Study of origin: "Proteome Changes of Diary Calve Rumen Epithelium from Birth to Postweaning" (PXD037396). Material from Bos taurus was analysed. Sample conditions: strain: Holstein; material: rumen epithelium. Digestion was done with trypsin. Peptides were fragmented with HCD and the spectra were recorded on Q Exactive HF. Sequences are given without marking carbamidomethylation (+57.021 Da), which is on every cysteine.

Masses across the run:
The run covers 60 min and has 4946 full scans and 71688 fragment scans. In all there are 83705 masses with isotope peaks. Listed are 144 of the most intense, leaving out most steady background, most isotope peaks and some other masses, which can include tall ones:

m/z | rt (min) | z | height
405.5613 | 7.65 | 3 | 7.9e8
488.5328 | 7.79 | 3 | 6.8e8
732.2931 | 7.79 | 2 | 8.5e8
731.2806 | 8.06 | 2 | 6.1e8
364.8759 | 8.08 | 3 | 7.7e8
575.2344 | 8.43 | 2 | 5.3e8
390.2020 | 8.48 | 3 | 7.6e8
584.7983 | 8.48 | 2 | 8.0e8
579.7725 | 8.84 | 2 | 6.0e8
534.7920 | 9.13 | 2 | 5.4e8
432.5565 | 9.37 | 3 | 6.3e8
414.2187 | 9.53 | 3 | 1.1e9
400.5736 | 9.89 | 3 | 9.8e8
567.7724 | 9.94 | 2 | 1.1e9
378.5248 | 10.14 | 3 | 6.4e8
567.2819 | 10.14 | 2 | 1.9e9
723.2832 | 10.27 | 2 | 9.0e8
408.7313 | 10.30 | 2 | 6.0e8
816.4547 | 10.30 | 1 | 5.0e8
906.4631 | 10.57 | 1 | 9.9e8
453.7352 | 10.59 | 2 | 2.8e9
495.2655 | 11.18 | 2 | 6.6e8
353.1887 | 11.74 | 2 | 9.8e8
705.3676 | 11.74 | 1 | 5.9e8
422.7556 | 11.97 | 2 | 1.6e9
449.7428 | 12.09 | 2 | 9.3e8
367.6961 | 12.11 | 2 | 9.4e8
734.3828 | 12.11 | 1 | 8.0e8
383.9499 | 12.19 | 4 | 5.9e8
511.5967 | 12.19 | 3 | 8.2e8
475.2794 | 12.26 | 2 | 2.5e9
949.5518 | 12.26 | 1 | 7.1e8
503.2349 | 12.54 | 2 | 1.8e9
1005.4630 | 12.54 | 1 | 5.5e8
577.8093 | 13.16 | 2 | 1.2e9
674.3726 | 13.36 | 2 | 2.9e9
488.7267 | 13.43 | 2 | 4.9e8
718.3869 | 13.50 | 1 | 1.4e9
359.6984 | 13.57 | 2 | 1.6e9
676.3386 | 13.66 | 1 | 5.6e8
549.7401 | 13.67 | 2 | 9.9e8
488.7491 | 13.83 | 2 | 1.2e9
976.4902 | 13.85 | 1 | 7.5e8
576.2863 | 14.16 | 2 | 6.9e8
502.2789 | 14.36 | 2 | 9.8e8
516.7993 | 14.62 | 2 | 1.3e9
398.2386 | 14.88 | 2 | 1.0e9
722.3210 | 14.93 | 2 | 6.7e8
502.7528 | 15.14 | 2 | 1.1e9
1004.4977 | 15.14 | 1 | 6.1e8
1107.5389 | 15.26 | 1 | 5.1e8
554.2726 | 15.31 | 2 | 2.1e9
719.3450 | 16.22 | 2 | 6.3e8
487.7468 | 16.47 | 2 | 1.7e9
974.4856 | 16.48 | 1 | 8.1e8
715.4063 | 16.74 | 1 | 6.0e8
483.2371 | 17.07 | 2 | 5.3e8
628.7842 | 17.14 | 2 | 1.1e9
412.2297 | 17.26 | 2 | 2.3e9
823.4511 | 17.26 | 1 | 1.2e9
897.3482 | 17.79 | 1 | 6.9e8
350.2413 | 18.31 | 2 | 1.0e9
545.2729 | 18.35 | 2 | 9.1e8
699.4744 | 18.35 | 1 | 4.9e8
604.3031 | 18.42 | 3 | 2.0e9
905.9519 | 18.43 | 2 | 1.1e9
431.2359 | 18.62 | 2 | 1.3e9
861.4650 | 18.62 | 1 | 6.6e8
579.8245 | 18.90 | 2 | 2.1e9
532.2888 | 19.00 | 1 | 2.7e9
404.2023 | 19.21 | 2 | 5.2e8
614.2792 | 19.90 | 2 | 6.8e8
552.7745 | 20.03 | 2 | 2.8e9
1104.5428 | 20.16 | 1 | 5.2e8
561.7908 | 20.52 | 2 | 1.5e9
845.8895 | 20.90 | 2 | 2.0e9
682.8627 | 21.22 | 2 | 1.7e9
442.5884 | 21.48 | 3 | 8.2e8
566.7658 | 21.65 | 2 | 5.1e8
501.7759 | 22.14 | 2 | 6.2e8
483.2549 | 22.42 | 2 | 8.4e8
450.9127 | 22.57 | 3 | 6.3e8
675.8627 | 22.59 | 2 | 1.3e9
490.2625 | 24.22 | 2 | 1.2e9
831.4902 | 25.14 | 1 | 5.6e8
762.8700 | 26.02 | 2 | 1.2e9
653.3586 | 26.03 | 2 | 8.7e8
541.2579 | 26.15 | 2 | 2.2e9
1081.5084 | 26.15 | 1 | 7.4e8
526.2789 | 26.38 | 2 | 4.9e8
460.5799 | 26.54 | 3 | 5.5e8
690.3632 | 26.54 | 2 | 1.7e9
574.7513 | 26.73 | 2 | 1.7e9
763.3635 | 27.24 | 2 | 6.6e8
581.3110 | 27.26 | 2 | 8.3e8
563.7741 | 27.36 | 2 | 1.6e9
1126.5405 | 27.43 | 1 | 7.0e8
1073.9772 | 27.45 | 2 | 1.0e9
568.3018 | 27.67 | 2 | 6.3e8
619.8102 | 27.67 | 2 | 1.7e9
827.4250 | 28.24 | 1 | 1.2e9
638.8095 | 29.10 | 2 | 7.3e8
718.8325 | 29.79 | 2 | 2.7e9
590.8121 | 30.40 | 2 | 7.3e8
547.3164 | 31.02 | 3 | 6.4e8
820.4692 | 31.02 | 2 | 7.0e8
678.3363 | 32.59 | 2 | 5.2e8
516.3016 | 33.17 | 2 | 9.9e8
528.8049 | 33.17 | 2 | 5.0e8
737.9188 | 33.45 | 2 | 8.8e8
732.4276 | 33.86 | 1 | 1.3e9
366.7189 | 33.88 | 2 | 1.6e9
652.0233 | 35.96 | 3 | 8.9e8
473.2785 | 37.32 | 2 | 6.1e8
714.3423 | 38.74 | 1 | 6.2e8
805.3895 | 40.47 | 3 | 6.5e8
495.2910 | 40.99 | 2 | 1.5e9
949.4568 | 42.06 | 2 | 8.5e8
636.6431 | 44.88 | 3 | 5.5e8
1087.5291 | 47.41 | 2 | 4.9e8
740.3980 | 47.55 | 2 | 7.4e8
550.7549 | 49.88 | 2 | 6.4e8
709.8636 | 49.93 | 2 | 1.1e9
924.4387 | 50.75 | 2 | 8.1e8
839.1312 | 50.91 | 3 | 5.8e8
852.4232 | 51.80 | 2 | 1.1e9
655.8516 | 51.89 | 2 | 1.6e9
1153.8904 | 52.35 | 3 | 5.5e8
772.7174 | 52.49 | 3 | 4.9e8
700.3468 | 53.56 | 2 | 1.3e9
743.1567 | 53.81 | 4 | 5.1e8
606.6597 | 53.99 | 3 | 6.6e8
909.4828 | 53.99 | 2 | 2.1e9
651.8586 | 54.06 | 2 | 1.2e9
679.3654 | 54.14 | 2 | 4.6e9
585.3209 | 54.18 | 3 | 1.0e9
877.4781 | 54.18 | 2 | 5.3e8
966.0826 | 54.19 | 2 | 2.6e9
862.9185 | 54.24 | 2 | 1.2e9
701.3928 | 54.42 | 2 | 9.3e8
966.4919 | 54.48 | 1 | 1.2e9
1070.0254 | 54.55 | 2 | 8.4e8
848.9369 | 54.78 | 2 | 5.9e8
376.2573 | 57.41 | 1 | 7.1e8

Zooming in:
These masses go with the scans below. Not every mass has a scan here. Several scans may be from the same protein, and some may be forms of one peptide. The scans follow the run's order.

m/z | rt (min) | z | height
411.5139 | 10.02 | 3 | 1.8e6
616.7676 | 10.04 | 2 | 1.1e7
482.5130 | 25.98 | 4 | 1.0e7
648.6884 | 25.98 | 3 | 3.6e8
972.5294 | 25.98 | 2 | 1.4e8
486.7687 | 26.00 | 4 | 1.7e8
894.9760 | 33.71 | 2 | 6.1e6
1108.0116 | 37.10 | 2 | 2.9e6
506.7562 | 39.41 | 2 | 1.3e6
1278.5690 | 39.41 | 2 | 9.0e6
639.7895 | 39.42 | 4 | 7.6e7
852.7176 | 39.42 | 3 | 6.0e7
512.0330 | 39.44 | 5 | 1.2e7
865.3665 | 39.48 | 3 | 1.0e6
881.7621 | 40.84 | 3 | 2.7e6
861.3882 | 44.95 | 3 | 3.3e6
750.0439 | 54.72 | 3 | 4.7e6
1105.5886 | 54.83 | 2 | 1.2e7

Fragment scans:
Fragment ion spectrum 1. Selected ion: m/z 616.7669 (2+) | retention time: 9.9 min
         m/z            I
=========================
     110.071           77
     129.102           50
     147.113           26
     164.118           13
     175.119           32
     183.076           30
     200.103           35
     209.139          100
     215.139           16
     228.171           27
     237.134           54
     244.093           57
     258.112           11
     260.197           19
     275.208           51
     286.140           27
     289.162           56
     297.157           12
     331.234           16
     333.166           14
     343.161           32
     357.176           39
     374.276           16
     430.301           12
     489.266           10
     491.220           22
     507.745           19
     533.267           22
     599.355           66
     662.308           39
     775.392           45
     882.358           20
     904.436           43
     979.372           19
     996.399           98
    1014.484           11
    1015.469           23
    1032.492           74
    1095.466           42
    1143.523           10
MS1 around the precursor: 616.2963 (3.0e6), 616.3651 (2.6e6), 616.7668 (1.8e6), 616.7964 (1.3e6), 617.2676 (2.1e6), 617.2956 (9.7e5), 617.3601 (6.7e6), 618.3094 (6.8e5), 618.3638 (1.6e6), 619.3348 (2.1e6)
Annotation:
y1 +R	175.119
y2 +N	289.162
y4 +SD	491.220
y7 +FED	882.358
y8 +N	996.399
y9 +V	1095.466
b2 +HV	237.134
y8-NH3	979.372
b3-H2O	333.166
a2	209.139
imm(H)	110.071
Rank 1: HVNFEDSDNR
Match probability: 99%
Source protein: Carbonic anhydrase 1 (CA1, Q1LZA1)

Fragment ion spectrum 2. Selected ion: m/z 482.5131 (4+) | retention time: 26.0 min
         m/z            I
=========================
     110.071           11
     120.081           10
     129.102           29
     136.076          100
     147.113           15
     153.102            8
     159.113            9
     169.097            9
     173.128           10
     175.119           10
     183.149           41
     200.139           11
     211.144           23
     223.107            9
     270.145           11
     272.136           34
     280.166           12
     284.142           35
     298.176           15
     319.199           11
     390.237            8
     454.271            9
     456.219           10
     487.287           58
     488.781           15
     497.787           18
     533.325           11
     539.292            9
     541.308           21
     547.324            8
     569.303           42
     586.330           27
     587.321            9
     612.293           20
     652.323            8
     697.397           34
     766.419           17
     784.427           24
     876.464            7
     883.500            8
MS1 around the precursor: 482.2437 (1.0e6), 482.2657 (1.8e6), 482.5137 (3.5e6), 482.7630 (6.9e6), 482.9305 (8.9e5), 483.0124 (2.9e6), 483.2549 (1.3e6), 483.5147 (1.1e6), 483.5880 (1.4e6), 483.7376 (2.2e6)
Annotation:
y1 +K	147.113
y3 +TA	319.199
y4 +A	390.237
y5 +P	487.287
b2 +RD	272.136
b4 +PS	456.219
b5 +L	569.303
b6 +K	697.397
b8 2+ +PL	454.271
b9 2+ +S	497.787
b10 2+ +V	547.324
y1-H2O	129.102
y2-H2O	200.139
y6-NH3 2+	284.142
b9-H2O 2+	488.781
a5	541.308
internal PA	169.097
internal PL-CO	183.149
internal PL	211.144
internal PAT	270.145
internal PSL-H2O	280.166
internal PSL	298.176
imm(Y)	136.076
Rank 1: RDPSLKPLSVSYN[-17.0265]PATAK
Match probability: 70%
Could also be: something else [30%]
Source protein: Carbonic anhydrase 1 (CA1, Q1LZA1), if the peptide is right

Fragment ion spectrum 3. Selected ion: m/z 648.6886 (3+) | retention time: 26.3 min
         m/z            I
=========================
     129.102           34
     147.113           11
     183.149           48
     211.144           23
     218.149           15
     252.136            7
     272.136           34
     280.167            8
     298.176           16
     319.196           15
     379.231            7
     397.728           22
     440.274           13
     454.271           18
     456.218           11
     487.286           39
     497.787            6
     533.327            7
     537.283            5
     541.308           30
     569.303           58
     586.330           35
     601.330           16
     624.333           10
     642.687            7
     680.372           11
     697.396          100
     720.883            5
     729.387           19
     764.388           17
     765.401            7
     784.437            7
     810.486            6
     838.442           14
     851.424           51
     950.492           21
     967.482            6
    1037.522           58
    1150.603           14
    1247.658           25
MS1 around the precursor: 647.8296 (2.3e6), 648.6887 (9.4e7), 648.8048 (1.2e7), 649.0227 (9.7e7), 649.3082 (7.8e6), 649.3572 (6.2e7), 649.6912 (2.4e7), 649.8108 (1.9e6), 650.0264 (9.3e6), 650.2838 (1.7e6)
Annotation:
y1 +K	147.113
y2 +A	218.149
y3 +T	319.196
y5 +PA	487.286
y6 +N	601.330
y7 +Y	764.388
y8 +S	851.424
y9 +V	950.492
y10 +S	1037.522
y11 +L	1150.603
y12 +P	1247.658
y12 2+	624.333
b2 +RD	272.136
b4 +PS	456.218
b5 +L	569.303
b6 +K	697.396
b7 2+ +P	397.728
b8 2+ +L	454.271
b9 2+ +S	497.787
b13 2+	729.387
y1-H2O	129.102
b6-NH3	680.372
a5	541.308
precursor-H2O 3+	642.687
internal PL-CO	183.149
internal PL	211.144
internal PSL-H2O	280.167
internal PSL	298.176
Rank 1: RDPSLKPLSVSYNPATAK
Match probability: 99%
Source protein: Carbonic anhydrase 1 (CA1, Q1LZA1)

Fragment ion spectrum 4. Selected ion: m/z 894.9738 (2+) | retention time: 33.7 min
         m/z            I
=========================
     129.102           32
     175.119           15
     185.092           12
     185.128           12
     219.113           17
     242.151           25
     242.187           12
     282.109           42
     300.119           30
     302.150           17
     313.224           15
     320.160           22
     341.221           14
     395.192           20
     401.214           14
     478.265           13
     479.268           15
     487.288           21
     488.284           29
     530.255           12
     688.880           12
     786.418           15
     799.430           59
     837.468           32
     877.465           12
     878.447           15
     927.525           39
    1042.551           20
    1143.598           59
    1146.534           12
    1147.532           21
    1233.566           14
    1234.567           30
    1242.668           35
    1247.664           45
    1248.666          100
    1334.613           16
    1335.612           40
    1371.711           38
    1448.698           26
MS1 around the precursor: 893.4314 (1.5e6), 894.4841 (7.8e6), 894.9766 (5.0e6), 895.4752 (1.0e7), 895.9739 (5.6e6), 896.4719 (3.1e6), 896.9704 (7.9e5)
Annotation:
y5	487.288
y12	1248.666
y13 2+ +K	688.880
y16 2+ +PSL	837.468
b3 +DPS	300.119
b15 2+	786.418
y1-H2O	129.102
b3-H2O	282.109
b4-H2O	395.192
a2	185.092
Rank 1: DPSLKPLSVSYN[+0.9840]PATAK
Match probability: 45%
Could also be: something else [55%]
Source protein: Carbonic anhydrase 1 (CA1, Q1LZA1), if the peptide is right

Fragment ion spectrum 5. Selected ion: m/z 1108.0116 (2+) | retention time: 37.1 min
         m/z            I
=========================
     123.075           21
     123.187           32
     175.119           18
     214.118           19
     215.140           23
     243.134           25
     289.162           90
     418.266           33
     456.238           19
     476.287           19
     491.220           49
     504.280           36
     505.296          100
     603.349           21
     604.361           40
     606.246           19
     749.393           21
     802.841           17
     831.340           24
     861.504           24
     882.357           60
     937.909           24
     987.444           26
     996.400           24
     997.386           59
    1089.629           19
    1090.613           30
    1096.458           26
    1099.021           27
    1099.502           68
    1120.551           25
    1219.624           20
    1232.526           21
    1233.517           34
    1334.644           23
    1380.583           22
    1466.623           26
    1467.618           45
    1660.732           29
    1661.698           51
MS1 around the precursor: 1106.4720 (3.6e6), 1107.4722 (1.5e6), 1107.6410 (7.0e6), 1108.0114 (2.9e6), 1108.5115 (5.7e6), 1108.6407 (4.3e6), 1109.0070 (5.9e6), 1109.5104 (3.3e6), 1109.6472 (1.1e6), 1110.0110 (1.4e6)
Against scan 1, the neutral mass is about 982.49 Da heavier. Shared peaks include scan 1's y1, y2, y4, y7 and y8. Shifted by that mass: scan 1's b2 to 1219.624 (b11 here).
Annotation:
y1 +R	175.119
y2 +N	289.162
y4 +SD	491.220
y5 +D	606.246
y7 +FE	882.357
y8 +N	996.400
y10 +HV	1232.526
y12 +SF	1466.623
b2 +EI	243.134
b7	749.393
b10 +SFH	1120.551
b11 +V	1219.624
a2	215.140
precursor-NH3 2+	1099.502
internal VN	214.118
y12 iso1	1467.618
Rank 1: EIVNVGHSFHVNFEDSDNR
Match probability: 99%
Source protein: Carbonic anhydrase 1 (CA1, Q1LZA1)

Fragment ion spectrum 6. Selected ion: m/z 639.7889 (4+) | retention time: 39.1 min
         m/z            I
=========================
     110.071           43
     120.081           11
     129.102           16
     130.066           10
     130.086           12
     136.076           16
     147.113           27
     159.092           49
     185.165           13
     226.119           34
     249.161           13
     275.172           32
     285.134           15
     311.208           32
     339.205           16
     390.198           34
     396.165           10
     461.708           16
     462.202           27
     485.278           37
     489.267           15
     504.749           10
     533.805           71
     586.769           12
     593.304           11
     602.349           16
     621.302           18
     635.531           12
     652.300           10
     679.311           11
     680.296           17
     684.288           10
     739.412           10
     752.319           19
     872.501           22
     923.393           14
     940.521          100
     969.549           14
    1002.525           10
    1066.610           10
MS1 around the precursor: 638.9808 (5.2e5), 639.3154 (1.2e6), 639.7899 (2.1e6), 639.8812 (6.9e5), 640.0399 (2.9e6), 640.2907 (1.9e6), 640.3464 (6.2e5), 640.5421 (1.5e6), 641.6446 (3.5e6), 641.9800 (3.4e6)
Annotation:
y1 +K	147.113
y3 +GA	275.172
y4 +D	390.198
y5 +V	489.267
y6 +L	602.349
y7 +H	739.412
y11 2+	586.769
y14 2+ +TDD	752.319
b11 3+	462.202
y1-H2O	129.102
y1-NH3	130.086
b3-NH3	396.165
b5-H2O	679.311
b5-NH3	680.296
b7-NH3	923.393
b7-H2O 2+	461.708
b11-NH3 2+	684.288
precursor-NH3 4+	635.531
internal FH	285.134
imm(H)	110.071
imm(F)	120.081
imm(W)	159.092
Rank 1: QFHFHWGITDDCGSEHLVDGAK
Match probability: 90%
Source protein: Carbonic anhydrase 1 (CA1, Q1LZA1)

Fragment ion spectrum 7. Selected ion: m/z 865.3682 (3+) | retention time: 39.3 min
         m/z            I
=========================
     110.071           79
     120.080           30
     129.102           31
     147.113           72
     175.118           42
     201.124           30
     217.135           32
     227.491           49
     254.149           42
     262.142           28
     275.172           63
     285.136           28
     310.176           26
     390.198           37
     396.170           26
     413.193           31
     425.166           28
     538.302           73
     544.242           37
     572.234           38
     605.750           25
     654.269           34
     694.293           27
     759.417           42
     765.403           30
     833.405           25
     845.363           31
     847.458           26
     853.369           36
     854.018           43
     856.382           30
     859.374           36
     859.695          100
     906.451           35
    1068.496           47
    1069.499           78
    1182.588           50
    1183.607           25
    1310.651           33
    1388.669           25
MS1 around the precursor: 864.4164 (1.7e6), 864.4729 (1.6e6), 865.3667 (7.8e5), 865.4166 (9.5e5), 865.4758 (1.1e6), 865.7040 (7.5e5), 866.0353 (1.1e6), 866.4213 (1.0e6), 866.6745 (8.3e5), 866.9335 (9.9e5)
Annotation:
y1 +K	147.113
y3 +GA	275.172
y4 +D	390.198
b3 +QFH	413.193
b10 2+	654.269
y1-H2O	129.102
y2-NH3	201.124
b3-NH3	396.170
precursor-H2O 3+	859.374
precursor-NH3 3+	859.695
imm(H)	110.071
imm(F)	120.080
Rank 1: QFHFHWGITDDCGSEHLVDGAK plus a potassium ion in place of a proton (+37.956 Da), site not determined
Match probability: 40%
Could also be: something else [60%]
Source protein: Carbonic anhydrase 1 (CA1, Q1LZA1), if the peptide is right

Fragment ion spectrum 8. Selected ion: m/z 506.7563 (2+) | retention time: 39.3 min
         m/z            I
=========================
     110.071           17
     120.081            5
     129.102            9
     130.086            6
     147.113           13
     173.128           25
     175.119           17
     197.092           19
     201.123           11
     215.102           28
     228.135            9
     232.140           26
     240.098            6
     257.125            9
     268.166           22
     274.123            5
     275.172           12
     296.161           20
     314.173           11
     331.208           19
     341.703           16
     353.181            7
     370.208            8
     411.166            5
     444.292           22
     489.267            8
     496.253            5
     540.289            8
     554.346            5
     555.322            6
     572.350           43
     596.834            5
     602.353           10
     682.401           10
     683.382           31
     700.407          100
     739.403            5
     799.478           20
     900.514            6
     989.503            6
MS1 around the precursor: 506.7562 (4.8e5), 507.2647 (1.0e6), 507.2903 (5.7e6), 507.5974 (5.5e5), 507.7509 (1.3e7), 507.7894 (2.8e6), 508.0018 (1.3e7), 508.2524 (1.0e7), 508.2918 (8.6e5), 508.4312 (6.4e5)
Relative to scan 6, this peptide measures about 1543.63 Da lighter. The two peak together, so the shorter may have broken off the longer in the ion source. Recurring here: that scan's y1, y3, y5, y6 and y7.
Annotation:
y1 +K	147.113
y3 +GA	275.172
y5 +VD	489.267
y6 +L	602.353
y7 +H	739.403
y7 2+	370.208
b4	411.166
y1-H2O	129.102
y1-NH3	130.086
y2-NH3	201.123
imm(H)	110.071
Rank 1: GSEHLVDGAK
Match probability: 99%
Source protein: Carbonic anhydrase 1 (CA1, Q1LZA1)

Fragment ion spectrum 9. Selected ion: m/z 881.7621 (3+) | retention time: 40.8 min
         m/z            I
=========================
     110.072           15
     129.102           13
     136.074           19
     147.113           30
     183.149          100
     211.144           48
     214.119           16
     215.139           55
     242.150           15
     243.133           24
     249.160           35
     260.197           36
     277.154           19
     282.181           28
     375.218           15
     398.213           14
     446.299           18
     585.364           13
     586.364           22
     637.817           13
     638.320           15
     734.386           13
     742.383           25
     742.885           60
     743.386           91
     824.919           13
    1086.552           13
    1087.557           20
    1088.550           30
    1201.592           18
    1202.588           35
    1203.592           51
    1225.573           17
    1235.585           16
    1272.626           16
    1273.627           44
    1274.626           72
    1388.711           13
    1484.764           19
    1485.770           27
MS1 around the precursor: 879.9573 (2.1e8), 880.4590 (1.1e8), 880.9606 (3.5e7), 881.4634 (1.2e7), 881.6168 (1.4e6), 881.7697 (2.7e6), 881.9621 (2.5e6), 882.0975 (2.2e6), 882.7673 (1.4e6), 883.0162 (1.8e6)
Annotation:
y1 +K	147.113
y2 +L	260.197
y4 +SV	446.299
b2 +EI	243.133
y1-H2O	129.102
y5-H2O	585.364
y5-NH3	586.364
b11-H2O	1201.592
b11-NH3	1202.588
a2	215.139
imm(H)	110.072
b11-NH3 iso1	1203.592
Rank 1: EIVNVGHSFHVNFEDSDNR[+0.9840]SVLK
Match probability: 15%
Could also be: EIVN[+0.9840]VGHSFHVNFEDSDNRSVLK [5%]; EIVNVGHSFHVNFEDSDN[+0.9840]RSVLK [5%]; something else [75%]
Source protein: Carbonic anhydrase 1 (CA1, Q1LZA1), if the peptide is right

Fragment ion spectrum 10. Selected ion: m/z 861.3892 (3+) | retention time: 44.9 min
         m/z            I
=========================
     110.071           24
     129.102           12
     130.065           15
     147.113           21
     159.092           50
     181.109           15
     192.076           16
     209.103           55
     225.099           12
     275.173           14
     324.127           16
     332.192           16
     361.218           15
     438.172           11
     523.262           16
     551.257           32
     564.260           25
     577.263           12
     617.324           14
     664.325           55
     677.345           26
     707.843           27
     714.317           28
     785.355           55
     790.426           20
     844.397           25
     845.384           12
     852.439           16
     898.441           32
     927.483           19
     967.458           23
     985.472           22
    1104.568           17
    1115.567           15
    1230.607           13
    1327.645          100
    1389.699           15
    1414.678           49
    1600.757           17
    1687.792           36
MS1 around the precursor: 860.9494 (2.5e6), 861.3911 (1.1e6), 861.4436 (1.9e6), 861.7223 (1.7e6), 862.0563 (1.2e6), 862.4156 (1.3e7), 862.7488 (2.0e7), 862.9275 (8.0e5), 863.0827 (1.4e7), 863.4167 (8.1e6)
Annotation: none
Rank 1: not identified

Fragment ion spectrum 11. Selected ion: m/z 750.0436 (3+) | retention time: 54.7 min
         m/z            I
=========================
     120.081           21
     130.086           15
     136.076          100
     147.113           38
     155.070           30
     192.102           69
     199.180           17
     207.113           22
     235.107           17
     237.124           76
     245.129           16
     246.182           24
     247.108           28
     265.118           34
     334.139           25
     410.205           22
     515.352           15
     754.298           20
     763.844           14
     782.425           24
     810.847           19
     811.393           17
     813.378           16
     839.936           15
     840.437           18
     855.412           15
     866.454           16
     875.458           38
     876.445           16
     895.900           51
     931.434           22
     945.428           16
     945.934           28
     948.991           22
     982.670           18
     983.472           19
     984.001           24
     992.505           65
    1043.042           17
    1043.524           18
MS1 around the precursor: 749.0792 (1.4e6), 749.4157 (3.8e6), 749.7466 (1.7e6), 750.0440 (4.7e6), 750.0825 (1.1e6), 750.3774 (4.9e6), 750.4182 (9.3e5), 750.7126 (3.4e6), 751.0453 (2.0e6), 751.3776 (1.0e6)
Annotation:
y1 +K	147.113
y2 +V	246.182
y5 +GVL	515.352
y10	982.670
y16 2+	782.425
y17 2+ +D	839.936
y18 2+ +A	875.458
y19 2+ +F	948.991
y20 2+ +S	992.505
b2 +YT	265.118
y1-NH3	130.086
y18-H2O 2+	866.454
y20-NH3 2+	984.001
b2-H2O	247.108
b3-H2O	334.139
a2	237.124
internal SF-CO	207.113
internal SF	235.107
imm(F)	120.081
imm(Y)	136.076
y17 2+ iso1	840.437
Rank 1: YTSFADAASQADGLALIGVLVK with a calcium ion in place of two protons (+37.947 Da) (unlocalised)
Match probability: 40%
Could also be: something else [60%]
Source protein: a variant or close relative of Carbonic anhydrase 1 (CA1, Q1LZA1), if the peptide is right

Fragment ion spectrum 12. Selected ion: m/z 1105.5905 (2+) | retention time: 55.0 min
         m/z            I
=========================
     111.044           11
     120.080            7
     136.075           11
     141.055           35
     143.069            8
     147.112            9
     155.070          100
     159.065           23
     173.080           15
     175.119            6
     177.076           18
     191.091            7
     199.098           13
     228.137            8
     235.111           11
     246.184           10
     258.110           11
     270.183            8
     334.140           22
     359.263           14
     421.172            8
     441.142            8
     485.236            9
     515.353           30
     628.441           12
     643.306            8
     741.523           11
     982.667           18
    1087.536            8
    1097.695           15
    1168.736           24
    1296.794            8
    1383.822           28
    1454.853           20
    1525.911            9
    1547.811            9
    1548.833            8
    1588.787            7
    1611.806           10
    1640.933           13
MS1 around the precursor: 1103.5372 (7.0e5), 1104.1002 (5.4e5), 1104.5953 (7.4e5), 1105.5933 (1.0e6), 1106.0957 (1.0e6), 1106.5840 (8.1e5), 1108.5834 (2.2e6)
Annotation:
y1 +K	147.112
y2 +V	246.184
y3 +L	359.263
y5 +GV	515.353
y6 +I	628.441
y7 +L	741.523
y10 +GLA	982.667
y11 +D	1097.695
y12 +A	1168.736
y13 +Q	1296.794
y14 +S	1383.822
y15 +A	1454.853
y16 +A	1525.911
y17 +D	1640.933
b3-H2O	334.140
internal ADA	258.110
internal IGV	270.183
internal SFAD	421.172
imm(F)	120.080
imm(Y)	136.075
Rank 1: YTSFADAASQADGLALIGVLVK
Match probability: 99%
Source protein: a variant or close relative of Carbonic anhydrase 1 (CA1, Q1LZA1)

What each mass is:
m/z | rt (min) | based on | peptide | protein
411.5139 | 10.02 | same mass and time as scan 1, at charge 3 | HVNFEDSDNR | CA1
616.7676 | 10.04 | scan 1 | HVNFEDSDNR | CA1
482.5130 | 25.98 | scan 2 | RDPSLKPLSVSYN[-17.0265]PATAK (uncertain) | CA1, if the peptide is right
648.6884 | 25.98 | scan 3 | RDPSLKPLSVSYNPATAK | CA1
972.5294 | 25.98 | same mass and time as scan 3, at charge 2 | RDPSLKPLSVSYNPATAK | CA1
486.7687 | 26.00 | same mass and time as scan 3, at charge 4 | RDPSLKPLSVSYNPATAK | CA1
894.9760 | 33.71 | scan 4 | DPSLKPLSVSYN[+0.9840]PATAK (only a guess) | CA1, if the peptide is right
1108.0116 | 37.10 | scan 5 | EIVNVGHSFHVNFEDSDNR | CA1
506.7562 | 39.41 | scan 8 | GSEHLVDGAK | CA1
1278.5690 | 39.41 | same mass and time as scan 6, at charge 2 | QFHFHWGITDDCGSEHLVDGAK | CA1
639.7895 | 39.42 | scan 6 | QFHFHWGITDDCGSEHLVDGAK | CA1
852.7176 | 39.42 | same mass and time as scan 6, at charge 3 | QFHFHWGITDDCGSEHLVDGAK | CA1
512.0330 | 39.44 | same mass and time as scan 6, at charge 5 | QFHFHWGITDDCGSEHLVDGAK | CA1
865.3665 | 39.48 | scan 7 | QFHFHWGITDDCGSEHLVDGAK + a potassium ion in place of a proton (+37.956 Da) (site open) (only a guess) | CA1, if the peptide is right
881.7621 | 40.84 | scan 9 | EIVNVGHSFHVNFEDSDNR[+0.9840]SVLK (only a guess) | CA1, if the peptide is right
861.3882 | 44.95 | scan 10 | unlabelled | -
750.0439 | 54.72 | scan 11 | YTSFADAASQADGLALIGVLVK + a calcium ion in place of two protons (+37.947 Da) (site open) (only a guess) | a variant or close relative of CA1, if the peptide is right
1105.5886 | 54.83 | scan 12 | YTSFADAASQADGLALIGVLVK | a variant or close relative of CA1

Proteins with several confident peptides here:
- Scans 1, 3, 5, 6, 8 and 12: 6 peptides of Carbonic anhydrase 1 (CA1, Q1LZA1) or of its close relatives. Scans 2, 4, 7, 9 and 11 may belong here too.